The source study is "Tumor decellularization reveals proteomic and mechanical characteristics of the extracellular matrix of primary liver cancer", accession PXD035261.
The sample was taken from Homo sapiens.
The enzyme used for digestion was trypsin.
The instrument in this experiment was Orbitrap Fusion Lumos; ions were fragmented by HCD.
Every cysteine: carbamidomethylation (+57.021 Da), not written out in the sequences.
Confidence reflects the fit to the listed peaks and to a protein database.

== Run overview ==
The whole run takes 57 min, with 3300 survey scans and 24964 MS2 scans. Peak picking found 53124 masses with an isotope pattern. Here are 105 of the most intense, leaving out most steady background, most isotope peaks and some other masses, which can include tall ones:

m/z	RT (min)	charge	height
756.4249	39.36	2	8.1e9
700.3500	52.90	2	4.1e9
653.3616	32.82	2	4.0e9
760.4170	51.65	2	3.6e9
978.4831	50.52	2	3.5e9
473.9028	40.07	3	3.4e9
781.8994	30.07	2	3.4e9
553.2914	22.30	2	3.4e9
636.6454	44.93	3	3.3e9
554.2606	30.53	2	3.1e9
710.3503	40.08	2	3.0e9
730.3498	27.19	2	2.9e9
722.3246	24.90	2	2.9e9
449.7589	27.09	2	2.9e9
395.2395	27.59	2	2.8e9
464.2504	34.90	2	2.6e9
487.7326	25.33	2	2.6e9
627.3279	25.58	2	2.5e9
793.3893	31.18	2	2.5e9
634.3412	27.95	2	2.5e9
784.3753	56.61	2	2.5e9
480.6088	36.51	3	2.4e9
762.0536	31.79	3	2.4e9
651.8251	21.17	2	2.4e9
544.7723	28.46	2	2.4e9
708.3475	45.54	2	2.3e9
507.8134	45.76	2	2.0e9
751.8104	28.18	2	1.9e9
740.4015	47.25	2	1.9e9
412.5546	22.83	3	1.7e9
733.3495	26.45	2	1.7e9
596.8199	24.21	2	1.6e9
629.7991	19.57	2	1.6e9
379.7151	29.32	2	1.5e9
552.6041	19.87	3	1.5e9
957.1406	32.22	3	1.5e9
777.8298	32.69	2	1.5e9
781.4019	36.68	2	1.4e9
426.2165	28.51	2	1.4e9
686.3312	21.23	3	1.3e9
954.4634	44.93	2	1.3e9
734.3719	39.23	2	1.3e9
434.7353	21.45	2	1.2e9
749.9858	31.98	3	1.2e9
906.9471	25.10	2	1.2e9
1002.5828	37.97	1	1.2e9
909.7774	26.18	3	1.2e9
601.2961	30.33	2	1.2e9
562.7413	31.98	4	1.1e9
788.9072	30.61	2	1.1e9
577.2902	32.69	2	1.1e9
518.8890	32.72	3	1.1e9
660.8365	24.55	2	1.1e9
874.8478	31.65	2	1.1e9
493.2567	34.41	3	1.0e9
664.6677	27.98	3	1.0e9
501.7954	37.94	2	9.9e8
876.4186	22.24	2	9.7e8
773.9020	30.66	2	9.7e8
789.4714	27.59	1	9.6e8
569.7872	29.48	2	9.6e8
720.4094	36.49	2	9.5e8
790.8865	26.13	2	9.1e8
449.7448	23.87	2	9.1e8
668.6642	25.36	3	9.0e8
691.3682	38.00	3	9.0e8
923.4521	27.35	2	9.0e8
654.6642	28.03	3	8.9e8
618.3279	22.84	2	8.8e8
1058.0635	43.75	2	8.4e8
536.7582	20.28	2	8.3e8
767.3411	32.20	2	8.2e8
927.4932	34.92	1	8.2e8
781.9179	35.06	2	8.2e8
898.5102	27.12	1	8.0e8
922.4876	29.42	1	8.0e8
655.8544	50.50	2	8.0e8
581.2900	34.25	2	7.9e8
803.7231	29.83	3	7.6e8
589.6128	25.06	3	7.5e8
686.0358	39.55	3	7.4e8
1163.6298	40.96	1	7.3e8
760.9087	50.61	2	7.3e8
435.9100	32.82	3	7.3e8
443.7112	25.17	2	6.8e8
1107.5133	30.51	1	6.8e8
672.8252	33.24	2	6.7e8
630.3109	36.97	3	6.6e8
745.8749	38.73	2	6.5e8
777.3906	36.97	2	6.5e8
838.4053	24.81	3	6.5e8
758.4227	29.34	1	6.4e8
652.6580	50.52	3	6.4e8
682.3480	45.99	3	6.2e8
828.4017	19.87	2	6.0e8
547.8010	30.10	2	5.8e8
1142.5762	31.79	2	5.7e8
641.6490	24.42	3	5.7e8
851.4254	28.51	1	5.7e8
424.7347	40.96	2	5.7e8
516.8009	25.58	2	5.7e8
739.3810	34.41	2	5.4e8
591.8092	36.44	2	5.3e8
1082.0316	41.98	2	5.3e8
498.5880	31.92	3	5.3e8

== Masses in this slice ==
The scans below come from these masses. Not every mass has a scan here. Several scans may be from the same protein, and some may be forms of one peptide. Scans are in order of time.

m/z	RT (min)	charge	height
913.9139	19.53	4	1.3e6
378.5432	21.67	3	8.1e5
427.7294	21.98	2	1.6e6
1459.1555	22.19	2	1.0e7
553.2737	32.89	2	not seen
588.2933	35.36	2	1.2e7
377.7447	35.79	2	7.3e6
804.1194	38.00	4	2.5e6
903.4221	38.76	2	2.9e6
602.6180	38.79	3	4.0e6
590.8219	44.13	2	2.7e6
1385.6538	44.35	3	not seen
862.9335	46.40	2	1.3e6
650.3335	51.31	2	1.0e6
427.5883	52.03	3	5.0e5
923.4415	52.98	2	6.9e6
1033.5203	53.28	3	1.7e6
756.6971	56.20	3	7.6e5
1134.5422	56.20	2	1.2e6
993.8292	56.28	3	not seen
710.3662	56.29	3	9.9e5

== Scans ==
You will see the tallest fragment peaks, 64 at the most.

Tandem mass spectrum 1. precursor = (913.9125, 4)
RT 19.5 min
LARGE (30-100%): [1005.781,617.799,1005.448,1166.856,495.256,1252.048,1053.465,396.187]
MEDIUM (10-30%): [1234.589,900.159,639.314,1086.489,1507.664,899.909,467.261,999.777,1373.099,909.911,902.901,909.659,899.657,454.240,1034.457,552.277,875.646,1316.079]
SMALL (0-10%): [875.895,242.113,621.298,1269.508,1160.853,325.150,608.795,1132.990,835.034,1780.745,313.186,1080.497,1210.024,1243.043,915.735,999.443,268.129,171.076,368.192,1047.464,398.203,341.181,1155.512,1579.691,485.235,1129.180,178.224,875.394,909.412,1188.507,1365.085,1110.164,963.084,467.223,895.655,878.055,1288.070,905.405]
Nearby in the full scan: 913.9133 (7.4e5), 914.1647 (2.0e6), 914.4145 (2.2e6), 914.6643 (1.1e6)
Likeliest peptide: GPP(ox)GAVGSP(ox)GVNGAP(ox)GEAGRDGNP(ox)GNDGPP(ox)GRDGQP(ox)GHK
Chance of being right: 25%
Alternatives: GP(ox)PGAVGSP(ox)GVNGAP(ox)GEAGRDGNP(ox)GNDGPP(ox)GRDGQP(ox)GHK, probability 10%
Positional isomers that this scan does not fully resolve.
Fragment matches, assuming the first: b33+++ isotope = 1005.781; y12++ = 617.799; b33+++ = 1005.448; y37+++ = 1166.856; b6 = 495.256; y25++ = 1252.048; y33+++ = 1053.465; b5 = 396.187; y12 = 1234.589; y38++++ 2nd isotope = 900.159; b8 = 639.314; y34+++ = 1086.489; b33++ = 1507.664; y38++++ isotope = 899.909; a6 = 467.261; y28++ = 1373.099; p-NH3++++ isotope = 909.911; y18++ = 902.901; p-NH3++++ = 909.659; y38++++ = 899.657; y4 = 454.240; y32+++ = 1034.457; b7 = 552.277; y37++++ isotope = 875.646; y27++ = 1316.079; y37++++ 2nd isotope = 875.895; int(QP(ox)) = 242.113; b8-H2O = 621.298; b4 = 325.150; y12-H2O++ = 608.795; y25+++ = 835.034; b27++ = 1210.024; y25-H2O++ = 1243.043; y28+++ = 915.735; b3 = 268.129; int(P(ox)G) = 171.076; a5 = 368.192; int(P(ox)GAVG) = 398.203; int(P(ox)GAV) = 341.181; y33++ = 1579.691; int(P(ox)GAVGS) = 485.235; y36+++ = 1129.180; y37++++ = 875.394; p-H2O++++ = 909.412; y35+++ = 1110.164

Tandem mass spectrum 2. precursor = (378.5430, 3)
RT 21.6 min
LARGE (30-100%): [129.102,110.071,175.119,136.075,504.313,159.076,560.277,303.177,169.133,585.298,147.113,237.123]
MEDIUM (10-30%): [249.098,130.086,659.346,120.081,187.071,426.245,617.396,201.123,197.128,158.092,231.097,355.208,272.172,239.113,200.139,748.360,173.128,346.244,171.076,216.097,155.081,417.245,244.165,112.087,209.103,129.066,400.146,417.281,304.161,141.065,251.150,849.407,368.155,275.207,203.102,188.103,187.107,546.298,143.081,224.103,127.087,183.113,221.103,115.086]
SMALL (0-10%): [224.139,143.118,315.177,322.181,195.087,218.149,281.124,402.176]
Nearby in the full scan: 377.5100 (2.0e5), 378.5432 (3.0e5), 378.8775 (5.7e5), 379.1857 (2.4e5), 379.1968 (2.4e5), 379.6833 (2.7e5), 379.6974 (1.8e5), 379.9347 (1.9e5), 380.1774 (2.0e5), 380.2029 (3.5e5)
Likeliest peptide: NTSDVISAAKK
Chance of being right: 99%
Fragment matches: y1-H2O = 129.102; y5 = 504.313; y1 = 147.113; y1-NH3 = 130.086; y6 = 617.396; y3 = 346.244; b2 = 216.097; b4-H2O = 400.146; y4 = 417.281; y2 = 275.207; a2 = 188.103

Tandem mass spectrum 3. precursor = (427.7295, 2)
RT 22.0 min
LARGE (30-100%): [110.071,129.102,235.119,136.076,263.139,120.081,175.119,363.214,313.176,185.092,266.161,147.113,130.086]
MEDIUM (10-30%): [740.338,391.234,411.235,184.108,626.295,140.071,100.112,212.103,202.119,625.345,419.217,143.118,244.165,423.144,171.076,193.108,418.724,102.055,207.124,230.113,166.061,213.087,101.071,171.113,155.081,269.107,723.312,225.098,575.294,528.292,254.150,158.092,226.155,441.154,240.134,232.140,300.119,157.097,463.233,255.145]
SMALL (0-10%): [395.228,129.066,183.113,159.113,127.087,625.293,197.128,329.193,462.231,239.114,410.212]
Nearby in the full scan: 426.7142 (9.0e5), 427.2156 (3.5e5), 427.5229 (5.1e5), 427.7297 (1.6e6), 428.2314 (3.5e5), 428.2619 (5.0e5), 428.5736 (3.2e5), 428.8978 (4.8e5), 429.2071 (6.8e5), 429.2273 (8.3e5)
Likeliest peptide: QTPHKPF
Chance of being right: 90%
Fragment matches: imm. H = 110.071; y2 = 263.139; imm. F = 120.081; int(PHK) = 363.214; y5++ = 313.176; y3 = 391.234; b2-H2O = 212.103; a2 = 202.119; y5 = 625.345; p-NH3++ = 419.217; p-H2O++ = 418.724; b2 = 230.113; b2-NH3 = 213.087; a1 = 101.071; b5-NH3 = 575.294; y4 = 528.292

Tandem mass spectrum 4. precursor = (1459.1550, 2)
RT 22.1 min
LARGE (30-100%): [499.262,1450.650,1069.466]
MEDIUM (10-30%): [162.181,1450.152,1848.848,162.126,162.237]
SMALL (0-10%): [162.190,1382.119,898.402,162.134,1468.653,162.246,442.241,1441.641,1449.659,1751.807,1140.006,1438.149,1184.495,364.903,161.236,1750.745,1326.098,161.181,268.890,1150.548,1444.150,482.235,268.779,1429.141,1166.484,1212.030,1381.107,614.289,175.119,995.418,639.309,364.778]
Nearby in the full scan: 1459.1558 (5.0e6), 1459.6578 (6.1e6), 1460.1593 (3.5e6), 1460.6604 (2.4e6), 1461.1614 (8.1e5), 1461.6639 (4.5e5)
Likeliest peptide: GPP(ox)GAVGSP(ox)GVNGAP(ox)GEAGRDGNP(ox)GNDGPP(ox)GR
Chance of being right: 35%
Fragment matches: y5 = 499.262; p-NH3++ = 1450.650; y11 = 1069.466; p-H2O++ = 1450.152; b21 = 1848.848; y30++ = 1382.119; y9 = 898.402; y15 = 1468.653; y4 = 442.241; b17 = 1449.659; y24++ = 1140.006; y12 = 1184.495; y18-NH3 = 1750.745; b14 = 1150.548; y5-NH3 = 482.235; y12-H2O = 1166.484; y26++ = 1212.030; y6 = 614.289; y1 = 175.119; y10-NH3 = 995.418; b8 = 639.309

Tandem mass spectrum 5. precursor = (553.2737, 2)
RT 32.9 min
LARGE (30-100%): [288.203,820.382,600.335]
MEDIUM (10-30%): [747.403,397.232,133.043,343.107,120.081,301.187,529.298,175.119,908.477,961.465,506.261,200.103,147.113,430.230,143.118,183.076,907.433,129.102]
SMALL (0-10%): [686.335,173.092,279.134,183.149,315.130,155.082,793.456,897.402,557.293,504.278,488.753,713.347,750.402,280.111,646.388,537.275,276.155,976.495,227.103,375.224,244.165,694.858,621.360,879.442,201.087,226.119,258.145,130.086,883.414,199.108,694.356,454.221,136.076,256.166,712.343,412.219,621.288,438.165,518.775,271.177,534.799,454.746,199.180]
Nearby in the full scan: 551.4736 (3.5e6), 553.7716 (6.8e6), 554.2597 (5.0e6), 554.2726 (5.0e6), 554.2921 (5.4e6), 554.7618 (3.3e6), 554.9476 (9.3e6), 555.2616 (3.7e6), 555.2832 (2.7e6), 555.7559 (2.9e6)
Likeliest peptide: EPEEFVVEK
Chance of being right: 90%
Fragment matches: imm. F = 120.081; y1 = 147.113; y1-H2O = 129.102; y8++ = 488.753; y6 = 750.402; y2 = 276.155; y8 = 976.495; b2 = 227.103; y3 = 375.224; y5 = 621.360; y7 = 879.442; y2-H2O = 258.145; y1-NH3 = 130.086; a2 = 199.108

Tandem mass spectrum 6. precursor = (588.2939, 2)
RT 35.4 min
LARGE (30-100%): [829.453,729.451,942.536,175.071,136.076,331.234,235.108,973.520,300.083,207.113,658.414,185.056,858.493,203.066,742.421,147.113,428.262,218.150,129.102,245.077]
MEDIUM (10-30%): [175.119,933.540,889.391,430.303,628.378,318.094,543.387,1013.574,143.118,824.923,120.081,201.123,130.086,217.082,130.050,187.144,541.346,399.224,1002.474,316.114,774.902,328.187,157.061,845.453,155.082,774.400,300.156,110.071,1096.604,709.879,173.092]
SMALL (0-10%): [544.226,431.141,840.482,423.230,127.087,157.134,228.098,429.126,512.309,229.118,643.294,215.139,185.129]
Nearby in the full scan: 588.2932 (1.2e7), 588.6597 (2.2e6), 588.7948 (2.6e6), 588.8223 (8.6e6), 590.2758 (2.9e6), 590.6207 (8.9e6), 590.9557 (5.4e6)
Likeliest peptide: DSDEADLVLAK
Chance of being right: 99%
Fragment matches: y7 = 729.451; a2 = 175.071; y3 = 331.234; y9 = 973.520; b3-H2O = 300.083; y6 = 658.414; b2-H2O = 185.056; y8 = 858.493; b2 = 203.066; y1 = 147.113; y2 = 218.150; y1-H2O = 129.102; int(DE) = 245.077; y4 = 430.303; b3 = 318.094; y5 = 543.387; y2-NH3 = 201.123; y1-NH3 = 130.086; int(DE-CO) = 217.082; int(ADLV) = 399.224; int(DEA) = 316.114; int(DLV) = 328.187; int(ADL) = 300.156; int(DEAD) = 431.141; y8-H2O = 840.482; int(LA-CO) = 157.134; b4-H2O = 429.126; int(DL) = 229.118; int(LA) = 185.129

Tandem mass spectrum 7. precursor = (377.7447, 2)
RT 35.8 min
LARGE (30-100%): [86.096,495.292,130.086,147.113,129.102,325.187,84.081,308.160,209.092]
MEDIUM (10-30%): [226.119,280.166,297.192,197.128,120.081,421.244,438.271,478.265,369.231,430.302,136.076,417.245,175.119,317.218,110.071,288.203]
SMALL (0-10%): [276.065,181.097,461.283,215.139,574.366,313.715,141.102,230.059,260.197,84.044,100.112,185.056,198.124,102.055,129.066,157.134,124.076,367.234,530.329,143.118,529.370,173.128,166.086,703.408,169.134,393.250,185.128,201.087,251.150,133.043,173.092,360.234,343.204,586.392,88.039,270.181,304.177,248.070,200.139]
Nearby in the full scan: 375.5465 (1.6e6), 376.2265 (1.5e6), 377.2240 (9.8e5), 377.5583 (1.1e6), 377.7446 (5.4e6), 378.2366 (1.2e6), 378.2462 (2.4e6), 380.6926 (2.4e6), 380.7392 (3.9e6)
Likeliest peptide: AGPVLGLK
Chance of being right: 99%
Fragment matches: imm. L/I = 86.096; b6 = 495.292; y1-NH3 = 130.086; y1 = 147.113; y1-H2O = 129.102; b4 = 325.187; imm. K-NH3 = 84.081; b3 = 226.119; a4 = 297.192; int(PV) = 197.128; b5 = 438.271; p-NH3++ = 369.231; y4 = 430.302; y3 = 317.218; y6++ = 313.715; y2 = 260.197; a3 = 198.124; b2 = 129.066; int(GPVL) = 367.234; y5 = 529.370; int(PV-CO) = 169.134; int(VLG) = 270.181

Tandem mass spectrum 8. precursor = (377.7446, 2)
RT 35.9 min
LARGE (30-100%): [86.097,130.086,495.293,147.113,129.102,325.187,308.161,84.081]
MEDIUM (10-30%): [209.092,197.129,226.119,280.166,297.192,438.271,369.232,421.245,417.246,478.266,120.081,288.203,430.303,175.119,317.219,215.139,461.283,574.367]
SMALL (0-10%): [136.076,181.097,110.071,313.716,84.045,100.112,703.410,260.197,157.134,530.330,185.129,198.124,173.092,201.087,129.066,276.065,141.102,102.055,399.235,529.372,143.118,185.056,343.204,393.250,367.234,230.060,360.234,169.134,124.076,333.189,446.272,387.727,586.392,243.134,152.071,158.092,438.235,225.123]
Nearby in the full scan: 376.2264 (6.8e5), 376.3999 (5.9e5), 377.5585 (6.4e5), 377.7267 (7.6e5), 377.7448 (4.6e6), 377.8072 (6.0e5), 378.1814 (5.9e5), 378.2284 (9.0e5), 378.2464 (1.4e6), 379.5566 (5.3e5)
Same precursor as scan 7 and at about the same time. The peaks in common include scan 7's b5, b6, y1, y2, y3, y4, y5 and y6++.
Likeliest peptide: AGPVLGLK
Chance of being right: 99%
Fragment matches: imm. L/I = 86.097; y1-NH3 = 130.086; b6 = 495.293; y1 = 147.113; y1-H2O = 129.102; b4 = 325.187; imm. K-NH3 = 84.081; int(PV) = 197.129; b3 = 226.119; a4 = 297.192; b5 = 438.271; p-NH3++ = 369.232; y4 = 430.303; y3 = 317.219; y6++ = 313.716; y2 = 260.197; a3 = 198.124; b2 = 129.066; y5 = 529.372; int(GPVL) = 367.234; int(PV-CO) = 169.134

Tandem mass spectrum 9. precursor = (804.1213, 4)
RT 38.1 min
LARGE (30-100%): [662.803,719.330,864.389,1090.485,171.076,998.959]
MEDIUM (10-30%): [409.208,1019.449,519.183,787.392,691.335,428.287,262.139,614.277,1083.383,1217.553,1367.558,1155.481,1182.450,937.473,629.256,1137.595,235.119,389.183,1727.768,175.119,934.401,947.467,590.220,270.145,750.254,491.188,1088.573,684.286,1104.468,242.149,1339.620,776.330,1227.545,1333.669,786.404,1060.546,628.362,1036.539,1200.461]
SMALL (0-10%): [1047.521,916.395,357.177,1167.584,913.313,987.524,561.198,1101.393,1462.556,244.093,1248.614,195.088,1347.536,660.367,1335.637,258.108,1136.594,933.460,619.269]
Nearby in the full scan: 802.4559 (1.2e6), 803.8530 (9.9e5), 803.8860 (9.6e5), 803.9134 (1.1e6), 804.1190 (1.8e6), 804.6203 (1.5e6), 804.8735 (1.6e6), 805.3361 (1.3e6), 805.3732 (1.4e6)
Likeliest peptide: GHP(ox)GAP(ox)GPSGSP(ox)GLP(ox)GVP(ox)GSMGDMVNYDEIKR
Chance of being right: 25%
Fragment matches: y15++ = 864.389; y18++ = 998.959; b14 = 1217.553; y7 = 937.473; y15 = 1727.768; y1 = 175.119; b11 = 934.401; int(P(ox)GV) = 270.145; b13 = 1104.468; y11 = 1339.620; y8 = 1036.539; b11-H2O = 916.395; int(VP(ox)GS) = 357.177; y9 = 1167.584; int(P(ox)GSMGD) = 561.198; b2 = 195.088; y5 = 660.367; int(GSP(ox)) = 258.108

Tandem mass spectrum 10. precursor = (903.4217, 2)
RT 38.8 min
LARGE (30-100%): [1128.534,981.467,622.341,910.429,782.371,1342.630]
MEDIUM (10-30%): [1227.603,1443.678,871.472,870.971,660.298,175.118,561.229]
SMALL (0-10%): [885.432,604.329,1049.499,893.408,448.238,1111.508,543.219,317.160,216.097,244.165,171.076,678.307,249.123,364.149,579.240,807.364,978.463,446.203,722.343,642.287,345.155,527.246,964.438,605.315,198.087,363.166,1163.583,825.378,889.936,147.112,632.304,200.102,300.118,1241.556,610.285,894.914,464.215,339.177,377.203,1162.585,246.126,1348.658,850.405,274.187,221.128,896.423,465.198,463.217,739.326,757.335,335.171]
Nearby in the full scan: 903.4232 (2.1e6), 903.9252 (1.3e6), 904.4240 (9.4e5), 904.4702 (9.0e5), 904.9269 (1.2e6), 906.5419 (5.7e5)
Likeliest peptide: GGTFTDVFAQCPGGHVR
Chance of being right: 99%
Fragment matches: y10 = 1128.534; y9 = 981.467; y6 = 622.341; y8 = 910.429; y7 = 782.371; y12 = 1342.630; y11 = 1227.603; y13 = 1443.678; b7-H2O = 660.298; y1 = 175.118; b6-H2O = 561.229; y8-NH3 = 893.408; y10-NH3 = 1111.508; b3 = 216.097; b7 = 678.307; int(TF) = 249.123; int(FTD) = 364.149; b6 = 579.240; b8-H2O = 807.364; b5-H2O = 446.203; y13++ = 722.343; b4-H2O = 345.155; y9-NH3 = 964.438; y6-NH3 = 605.315; b3-H2O = 198.087; b4 = 363.166; b8 = 825.378; int(AQ) = 200.102; p-NH3++ = 894.914; b5 = 464.215; y2 = 274.187; int(TF-CO) = 221.128; int(TFTD) = 465.198; int(FTDV) = 463.217; a4 = 335.171

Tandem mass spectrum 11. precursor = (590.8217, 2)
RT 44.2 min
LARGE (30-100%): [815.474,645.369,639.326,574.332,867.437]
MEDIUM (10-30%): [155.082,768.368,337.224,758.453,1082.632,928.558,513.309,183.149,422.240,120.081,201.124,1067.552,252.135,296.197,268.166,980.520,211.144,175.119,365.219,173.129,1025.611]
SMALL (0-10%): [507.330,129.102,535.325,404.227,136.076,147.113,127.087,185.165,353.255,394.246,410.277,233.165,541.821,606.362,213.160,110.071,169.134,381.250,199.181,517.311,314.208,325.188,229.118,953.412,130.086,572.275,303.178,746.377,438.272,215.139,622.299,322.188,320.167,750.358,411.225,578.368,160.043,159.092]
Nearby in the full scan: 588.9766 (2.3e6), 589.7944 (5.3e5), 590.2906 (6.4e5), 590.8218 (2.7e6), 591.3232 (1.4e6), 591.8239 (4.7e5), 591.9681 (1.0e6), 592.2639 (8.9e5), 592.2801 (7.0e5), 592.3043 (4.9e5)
Likeliest peptide: ISIVEPGYFR
Chance of being right: 99%
Fragment matches: y5 = 639.326; y7 = 867.437; y6 = 768.368; imm. F = 120.081; b2 = 201.124; y9 = 1067.552; b3-H2O = 296.197; y8 = 980.520; y1 = 175.119; a2 = 173.129; imm. Y = 136.076; b3 = 314.208; y5-NH3 = 622.299; y2 = 322.188; y5++ = 320.167; y6-H2O = 750.358

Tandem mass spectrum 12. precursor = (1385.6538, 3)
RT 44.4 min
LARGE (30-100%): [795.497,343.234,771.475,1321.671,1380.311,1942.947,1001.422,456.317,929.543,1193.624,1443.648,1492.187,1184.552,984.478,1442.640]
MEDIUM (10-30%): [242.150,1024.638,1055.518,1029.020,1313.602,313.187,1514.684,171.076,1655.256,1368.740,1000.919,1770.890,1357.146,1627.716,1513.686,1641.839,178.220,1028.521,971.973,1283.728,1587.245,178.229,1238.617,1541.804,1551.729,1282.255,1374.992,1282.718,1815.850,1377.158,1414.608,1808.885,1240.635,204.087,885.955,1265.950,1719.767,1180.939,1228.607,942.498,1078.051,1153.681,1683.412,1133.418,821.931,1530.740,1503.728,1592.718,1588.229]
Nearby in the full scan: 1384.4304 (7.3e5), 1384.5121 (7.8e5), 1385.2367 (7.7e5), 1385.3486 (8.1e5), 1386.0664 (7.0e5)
Likeliest peptide: LQAYLEEHAEEEANEEDVLGDETEEEETKPIELPVK
Chance of being right: 99%
Fragment matches: y7 = 795.497; y3 = 343.234; y17 = 1942.947; b17++ isotope = 1001.422; y4 = 456.317; b12 isotope = 1443.648; b10 = 1184.552; b8 = 984.478; b12 = 1442.640; b2 = 242.150; y9 = 1024.638; b9 = 1055.518; y18++ isotope = 1029.020; b11 = 1313.602; b3 = 313.187; b13 isotope = 1514.684; b17++ = 1000.919; y15 = 1770.890; y24++ = 1357.146; b14 = 1627.716; b13 = 1513.686; y14 = 1641.839; y18++ = 1028.521; y17++ = 971.973; y11 isotope = 1283.728; y11 = 1282.718; y15++ = 885.955; y19++ = 1078.051; y10 = 1153.681

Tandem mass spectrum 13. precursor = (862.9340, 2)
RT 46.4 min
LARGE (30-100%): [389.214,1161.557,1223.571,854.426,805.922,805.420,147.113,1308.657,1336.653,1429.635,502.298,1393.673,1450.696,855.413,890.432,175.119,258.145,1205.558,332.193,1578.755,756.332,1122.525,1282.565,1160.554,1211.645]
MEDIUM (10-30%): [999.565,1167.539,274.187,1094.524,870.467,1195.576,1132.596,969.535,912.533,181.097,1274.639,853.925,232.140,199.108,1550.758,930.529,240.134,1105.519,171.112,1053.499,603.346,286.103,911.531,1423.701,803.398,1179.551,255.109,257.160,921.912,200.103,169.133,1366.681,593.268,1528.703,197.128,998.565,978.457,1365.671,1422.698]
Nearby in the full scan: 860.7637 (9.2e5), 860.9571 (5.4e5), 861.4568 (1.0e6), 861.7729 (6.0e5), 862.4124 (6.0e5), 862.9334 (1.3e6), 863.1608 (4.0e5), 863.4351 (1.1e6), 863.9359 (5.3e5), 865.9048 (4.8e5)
Likeliest peptide: DRSSFYVN(-nh3)GLTLGGQK
Chance of being right: 70%
Fragment matches: y4 = 389.214; b11 = 1223.571; p-NH3++ = 854.426; y15++ isotope = 805.922; y15++ = 805.420; y1 = 147.113; a12 = 1308.657; b12 = 1336.653; y5 = 502.298; b13 = 1393.673; b14 = 1450.696; y2-NH3 = 258.145; b11-H2O = 1205.558; y3 = 332.193; b15 = 1578.755; b6 = 756.332; b10 = 1122.525; a10 = 1094.524; y9 = 870.467; a11 = 1195.576; y11 = 1132.596; y10 = 969.535; p-H2O++ = 853.925; a15 = 1550.758; int(GL) = 171.112; y6 = 603.346; a14 isotope = 1423.701; b2-NH3 = 255.109; y2-H2O = 257.160; a13 isotope = 1366.681; b5 = 593.268; a13 = 1365.671; a14 = 1422.698

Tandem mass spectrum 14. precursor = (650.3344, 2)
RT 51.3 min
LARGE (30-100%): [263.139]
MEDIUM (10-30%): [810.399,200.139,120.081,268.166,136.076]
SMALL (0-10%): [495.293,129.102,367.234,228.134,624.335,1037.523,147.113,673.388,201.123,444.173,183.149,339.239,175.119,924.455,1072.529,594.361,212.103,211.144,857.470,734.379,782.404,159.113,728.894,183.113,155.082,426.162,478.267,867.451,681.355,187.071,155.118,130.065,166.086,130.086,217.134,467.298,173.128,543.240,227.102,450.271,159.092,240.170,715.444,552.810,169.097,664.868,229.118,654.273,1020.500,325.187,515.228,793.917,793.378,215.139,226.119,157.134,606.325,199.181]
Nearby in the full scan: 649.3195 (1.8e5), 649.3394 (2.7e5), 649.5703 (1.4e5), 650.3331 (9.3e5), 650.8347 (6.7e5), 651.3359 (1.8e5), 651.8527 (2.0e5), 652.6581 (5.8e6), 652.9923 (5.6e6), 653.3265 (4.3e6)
Likeliest peptide: NLPGLVQEGEPF
Chance of being right: 99%
Fragment matches: y2 = 263.139; a2 = 200.139; imm. F = 120.081; int(LPG) = 268.166; b5 = 495.293; int(PGLV) = 367.234; b2 = 228.134; int(PGLVQE) = 624.335; b10 = 1037.523; int(QEGE) = 444.173; int(LP-CO) = 183.149; y10 = 1072.529; b6 = 594.361; int(LP) = 211.144; int(PG) = 155.082; b5-NH3 = 478.267; int(EG) = 187.071; y1 = 166.086; a5 = 467.298; int(EP) = 227.102; b10-NH3 = 1020.500; b3 = 325.187

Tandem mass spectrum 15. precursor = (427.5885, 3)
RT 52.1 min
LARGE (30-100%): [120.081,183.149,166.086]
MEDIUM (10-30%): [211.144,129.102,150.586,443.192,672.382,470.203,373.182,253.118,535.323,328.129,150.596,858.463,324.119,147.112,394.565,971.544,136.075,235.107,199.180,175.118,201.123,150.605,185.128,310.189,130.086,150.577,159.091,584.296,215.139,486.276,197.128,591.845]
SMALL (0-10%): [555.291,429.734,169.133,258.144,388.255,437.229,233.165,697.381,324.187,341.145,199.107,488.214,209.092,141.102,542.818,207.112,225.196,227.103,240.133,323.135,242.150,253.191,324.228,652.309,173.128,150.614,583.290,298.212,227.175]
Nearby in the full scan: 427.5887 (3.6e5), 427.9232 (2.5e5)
Likeliest peptide: VPILWHFLQK
Chance of being right: 99%
Fragment matches: imm. F = 120.081; y1-H2O = 129.102; y5 = 672.382; y4 = 535.323; y6 = 858.463; y1 = 147.112; y9+++ = 394.565; y7 = 971.544; y1-NH3 = 130.086; imm. W = 159.091; int(LWHF) = 584.296; y7++ = 486.276; b2 = 197.128; y6++ = 429.734; a2 = 169.133; y2-NH3 = 258.144; y3 = 388.255; int(LWH) = 437.229; y8++ = 542.818; int(PIL) = 324.228

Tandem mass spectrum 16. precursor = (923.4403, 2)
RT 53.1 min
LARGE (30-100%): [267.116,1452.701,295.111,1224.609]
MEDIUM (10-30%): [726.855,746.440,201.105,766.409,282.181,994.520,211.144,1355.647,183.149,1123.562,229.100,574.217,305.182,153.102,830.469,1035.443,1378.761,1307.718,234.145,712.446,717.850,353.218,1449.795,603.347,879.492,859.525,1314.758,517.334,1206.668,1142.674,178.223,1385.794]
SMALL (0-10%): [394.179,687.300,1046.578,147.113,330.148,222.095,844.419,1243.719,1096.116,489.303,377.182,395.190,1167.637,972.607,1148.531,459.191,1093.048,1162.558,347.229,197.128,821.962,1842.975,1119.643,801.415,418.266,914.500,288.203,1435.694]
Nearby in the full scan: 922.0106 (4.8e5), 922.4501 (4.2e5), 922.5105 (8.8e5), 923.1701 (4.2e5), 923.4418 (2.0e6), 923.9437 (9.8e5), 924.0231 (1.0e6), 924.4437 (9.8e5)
Likeliest peptide: MYVPMTEDIYNAISAK
Chance of being right: 98%
Fragment matches: a2 = 267.116; y13 = 1452.701; b2 = 295.111; y11 = 1224.609; y13++ = 726.855; int(PM-CO) = 201.105; y7 = 766.409; y9 = 994.520; y12 = 1355.647; y10 = 1123.562; int(PM) = 229.100; int(PMTED) = 574.217; y3 = 305.182; y13-H2O++ = 717.850; y6 = 603.347; y8 = 879.492; b3 = 394.179; int(PMTEDI) = 687.300; y1 = 147.113; int(PMT) = 330.148; y5 = 489.303; int(PMTE) = 459.191; int(VP) = 197.128; y4 = 418.266

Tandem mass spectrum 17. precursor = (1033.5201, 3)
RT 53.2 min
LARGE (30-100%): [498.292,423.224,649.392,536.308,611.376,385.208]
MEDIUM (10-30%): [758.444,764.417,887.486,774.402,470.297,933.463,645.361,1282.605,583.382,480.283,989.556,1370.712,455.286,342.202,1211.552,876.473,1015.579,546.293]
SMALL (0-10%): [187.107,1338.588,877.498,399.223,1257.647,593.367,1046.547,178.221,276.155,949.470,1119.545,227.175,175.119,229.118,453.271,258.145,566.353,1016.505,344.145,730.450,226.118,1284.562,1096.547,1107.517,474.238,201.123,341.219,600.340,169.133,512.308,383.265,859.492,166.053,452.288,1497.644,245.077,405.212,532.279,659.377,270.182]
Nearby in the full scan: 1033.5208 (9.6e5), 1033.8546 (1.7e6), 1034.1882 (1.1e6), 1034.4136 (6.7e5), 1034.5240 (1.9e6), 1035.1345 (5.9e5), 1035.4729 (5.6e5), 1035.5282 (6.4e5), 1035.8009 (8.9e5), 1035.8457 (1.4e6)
Likeliest peptide: no peptide assigned

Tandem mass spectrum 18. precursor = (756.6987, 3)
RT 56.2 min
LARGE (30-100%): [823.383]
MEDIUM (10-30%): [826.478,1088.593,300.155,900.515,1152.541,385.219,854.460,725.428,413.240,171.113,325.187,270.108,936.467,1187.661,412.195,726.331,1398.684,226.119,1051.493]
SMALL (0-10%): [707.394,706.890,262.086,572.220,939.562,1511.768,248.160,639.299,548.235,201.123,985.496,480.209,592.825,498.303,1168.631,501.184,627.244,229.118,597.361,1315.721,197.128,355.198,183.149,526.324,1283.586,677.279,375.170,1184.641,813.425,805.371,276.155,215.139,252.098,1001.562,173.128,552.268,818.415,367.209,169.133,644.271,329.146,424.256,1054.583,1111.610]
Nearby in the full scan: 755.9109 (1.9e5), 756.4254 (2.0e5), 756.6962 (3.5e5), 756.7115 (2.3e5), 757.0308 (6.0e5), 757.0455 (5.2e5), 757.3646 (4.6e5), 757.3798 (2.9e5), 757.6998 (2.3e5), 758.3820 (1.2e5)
Likeliest peptide: AVEILAQEMMTDLPSSFEEK
Chance of being right: 99%
Fragment matches: y7 = 823.383; b3 = 300.155; y10 = 1152.541; b8 = 854.460; b4 = 413.240; b2 = 171.113; y8 = 936.467; y7++ = 412.195; y6 = 726.331; y9 = 1051.493; y5 = 639.299; int(PSSFE) = 548.235; int(VE-CO) = 201.123; b9 = 985.496; int(VE) = 229.118; b6 = 597.361; b5 = 526.324; y11 = 1283.586; int(PSSFEE) = 677.279; y7-H2O = 805.371; y2 = 276.155; y4 = 552.268; int(AQE) = 329.146
Probably mixed in: DGPLNM(ox)ILDDGGDLTNLIHTK (3+), giving y2 = 248.160; b3 = 270.108; y3 = 385.219; y4 = 498.303; b6 = 644.271; y6 = 725.428; y7 = 826.478; y8 = 939.562; y9 = 1054.583; y10 = 1111.610; y11 = 1168.631; y13 = 1398.684; y14 = 1511.768

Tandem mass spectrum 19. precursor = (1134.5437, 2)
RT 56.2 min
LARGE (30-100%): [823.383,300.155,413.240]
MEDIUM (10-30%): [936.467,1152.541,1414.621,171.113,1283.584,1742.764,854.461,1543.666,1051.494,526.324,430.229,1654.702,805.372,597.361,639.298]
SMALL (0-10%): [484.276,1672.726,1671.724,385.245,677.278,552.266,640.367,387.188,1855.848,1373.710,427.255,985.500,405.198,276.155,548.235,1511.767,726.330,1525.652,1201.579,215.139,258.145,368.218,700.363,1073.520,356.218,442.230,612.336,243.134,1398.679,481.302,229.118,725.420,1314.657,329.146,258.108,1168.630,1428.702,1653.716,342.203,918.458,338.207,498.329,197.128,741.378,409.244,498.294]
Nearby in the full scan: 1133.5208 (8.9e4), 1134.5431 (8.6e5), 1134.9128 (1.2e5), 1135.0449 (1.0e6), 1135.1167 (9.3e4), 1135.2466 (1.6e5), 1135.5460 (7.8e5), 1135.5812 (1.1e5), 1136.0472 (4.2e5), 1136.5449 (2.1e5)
The same neutral mass as scan 18, in a different charge state and at about the same time. Shared peaks include scan 18's y4, y5, y6, y7, y8, y9, y10 and y11.
Likeliest peptide: AVEILAQEMMTDLPSSFEEK
Chance of being right: 99%
Fragment matches: y7 = 823.383; b3 = 300.155; b4 = 413.240; y8 = 936.467; y10 = 1152.541; y12 = 1414.621; b2 = 171.113; y11 = 1283.584; y15 = 1742.764; b8 = 854.461; y13 = 1543.666; y9 = 1051.494; b5 = 526.324; y14-NH3 = 1654.702; y7-H2O = 805.372; b6 = 597.361; y5 = 639.298; y14 isotope = 1672.726; y14 = 1671.724; a4 = 385.245; int(PSSFEE) = 677.278; y4 = 552.266; y3-H2O = 387.188; y16 = 1855.848; int(EILA) = 427.255; b9 = 985.500; y3 = 405.198; y2 = 276.155; int(PSSFE) = 548.235; y6 = 726.330; y13-H2O = 1525.652; int(EI-CO) = 215.139; y2-H2O = 258.145; int(EIL) = 356.218; int(LAQE) = 442.230; int(EI) = 243.134; int(VE) = 229.118; b7 = 725.420; int(AQE) = 329.146; int(QE) = 258.108; y14-H2O = 1653.716; int(VEI) = 342.203; y8-H2O = 918.458; int(EIL-H2O) = 338.207; a5 = 498.329

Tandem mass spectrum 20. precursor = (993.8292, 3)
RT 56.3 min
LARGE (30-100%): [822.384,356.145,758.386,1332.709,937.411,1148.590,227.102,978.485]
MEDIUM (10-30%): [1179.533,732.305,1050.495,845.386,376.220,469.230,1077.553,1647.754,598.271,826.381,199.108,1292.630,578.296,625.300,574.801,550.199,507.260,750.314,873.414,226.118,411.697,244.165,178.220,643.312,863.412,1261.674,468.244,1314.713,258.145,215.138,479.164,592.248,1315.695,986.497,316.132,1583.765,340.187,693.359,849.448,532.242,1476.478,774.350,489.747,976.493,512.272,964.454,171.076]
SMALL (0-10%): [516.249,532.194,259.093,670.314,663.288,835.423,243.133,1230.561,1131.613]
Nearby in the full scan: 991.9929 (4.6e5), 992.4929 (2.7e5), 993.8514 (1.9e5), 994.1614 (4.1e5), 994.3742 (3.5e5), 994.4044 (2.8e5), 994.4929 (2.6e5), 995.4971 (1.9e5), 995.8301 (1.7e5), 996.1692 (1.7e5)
Likeliest peptide: GPAPELQGVEVALAPEELELDPM(ox)AMTQK
Chance of being right: 99%
Fragment matches: y7 = 822.384; int(PEE) = 356.145; y7-CH4SO = 758.386; b14 = 1332.709; y8 = 937.411; b12 = 1148.590; int(PE) = 227.102; b10 = 978.485; y10 = 1179.533; y9 = 1050.495; y3 = 376.220; int(PEEL) = 469.230; b11 = 1077.553; y14 = 1647.754; int(PEELE) = 598.271; int(PE-CO) = 199.108; y11 = 1292.630; y5 = 578.296; y4 = 507.260; y8-CH4SO = 873.414; b3 = 226.118; y7++ = 411.697; b13 = 1261.674; int(PELQ) = 468.244; b14-H2O = 1314.713; y2-NH3 = 258.145; int(EL-CO) = 215.138; b14-NH3 = 1315.695; y9-CH4SO = 986.497; int(PM(ox)A) = 316.132; y14-CH4SO = 1583.765; int(PEL) = 340.187; b7 = 693.359; b9 = 849.448; int(EE) = 259.093; int(EL) = 243.133

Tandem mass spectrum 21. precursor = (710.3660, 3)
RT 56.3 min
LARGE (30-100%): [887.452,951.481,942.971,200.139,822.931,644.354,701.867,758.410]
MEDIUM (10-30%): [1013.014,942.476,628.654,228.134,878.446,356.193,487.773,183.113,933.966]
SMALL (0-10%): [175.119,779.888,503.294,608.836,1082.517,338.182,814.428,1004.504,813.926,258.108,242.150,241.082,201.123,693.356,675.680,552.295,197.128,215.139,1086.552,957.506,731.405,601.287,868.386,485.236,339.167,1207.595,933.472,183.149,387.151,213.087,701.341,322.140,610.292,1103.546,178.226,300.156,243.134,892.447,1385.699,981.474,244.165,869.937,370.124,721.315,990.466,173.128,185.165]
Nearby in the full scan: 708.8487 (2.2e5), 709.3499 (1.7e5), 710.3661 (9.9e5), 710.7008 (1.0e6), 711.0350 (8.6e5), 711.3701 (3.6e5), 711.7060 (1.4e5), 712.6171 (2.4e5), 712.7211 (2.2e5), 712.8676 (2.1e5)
Likeliest peptide: NLQEEIDALESRVESIQR
Chance of being right: 99%
Fragment matches: y15++ = 887.452; y16++ = 951.481; y16-NH3++ = 942.971; a2 = 200.139; y14++ = 822.931; y11++ = 644.354; y12++ = 701.867; y13++ = 758.410; y16-H2O++ = 942.476; b2 = 228.134; y15-H2O++ = 878.446; b3 = 356.193; y8++ = 487.773; int(SI-H2O) = 183.113; y1 = 175.119; y4 = 503.294; y10++ = 608.836; b3-H2O = 338.182; y14-H2O++ isotope = 814.428; y14-H2O++ = 813.926; int(QE) = 258.108; int(LQ) = 242.150; int(SI) = 201.123; y12-NH3++ = 693.356; y9++ = 552.295; int(EI-CO) = 215.139; y9-NH3 = 1086.552; y8-NH3 = 957.506; y6 = 731.405; b4 = 485.236; b3-NH3 = 339.167; int(QEE) = 387.151; int(IDA) = 300.156; int(EI) = 243.134; y12-NH3 = 1385.699; int(SI-CO) = 173.128

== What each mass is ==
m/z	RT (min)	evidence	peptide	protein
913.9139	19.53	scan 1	GPP(ox)GAVGSP(ox)GVNGAP(ox)GEAGRDGNP(ox)GNDGPP(ox)GRDGQP(ox)GHK (only a guess)	COL1A2, if the peptide is right
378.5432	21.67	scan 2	NTSDVISAAKK	CTNNA1
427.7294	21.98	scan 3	QTPHKPF	SLC27A2
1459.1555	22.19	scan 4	GPP(ox)GAVGSP(ox)GVNGAP(ox)GEAGRDGNP(ox)GNDGPP(ox)GR (only a guess)	COL1A2, if the peptide is right
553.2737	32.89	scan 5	EPEEFVVEK	CBX3
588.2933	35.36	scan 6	DSDEADLVLAK	CBX3
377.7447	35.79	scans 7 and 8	AGPVLGLK	PSAP
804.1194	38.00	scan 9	GHP(ox)GAP(ox)GPSGSP(ox)GLP(ox)GVP(ox)GSMGDMVNYDEIKR (only a guess)	COL16A1, if the peptide is right
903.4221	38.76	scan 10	GGTFTDVFAQCPGGHVR	OPLAH
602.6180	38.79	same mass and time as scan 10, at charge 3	GGTFTDVFAQCPGGHVR	OPLAH
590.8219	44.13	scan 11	ISIVEPGYFR	HSD17B6
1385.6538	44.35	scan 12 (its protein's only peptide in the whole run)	LQAYLEEHAEEEANEEDVLGDETEEEETKPIELPVK	SARNP (rests on one peptide)
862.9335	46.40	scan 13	DRSSFYVN(-nh3)GLTLGGQK (uncertain)	PFN1, if the peptide is right
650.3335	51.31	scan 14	NLPGLVQEGEPF	SND1
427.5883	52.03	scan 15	VPILWHFLQK	RNF213
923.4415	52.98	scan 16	MYVPMTEDIYNAISAK	SLC27A2
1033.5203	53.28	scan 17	no label	-
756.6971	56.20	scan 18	AVEILAQEMMTDLPSSFEEK	SCP2
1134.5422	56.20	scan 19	AVEILAQEMMTDLPSSFEEK	SCP2
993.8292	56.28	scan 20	GPAPELQGVEVALAPEELELDPM(ox)AMTQK	SF3B2
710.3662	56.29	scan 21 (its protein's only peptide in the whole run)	NLQEEIDALESRVESIQR	PFDN4 (rests on one peptide)

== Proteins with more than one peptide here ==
- Scans 3 and 16: 2 peptides of Long-chain fatty acid transport protein 2 (SLC27A2, O14975). These scans cover residues 65-71 and 601-616 of its 620 residues.
- Scans 5 and 6: 2 peptides of Chromobox protein homolog 3 (CBX3, Q13185). These scans cover residues 26-34 and 144-154 of its 183 residues.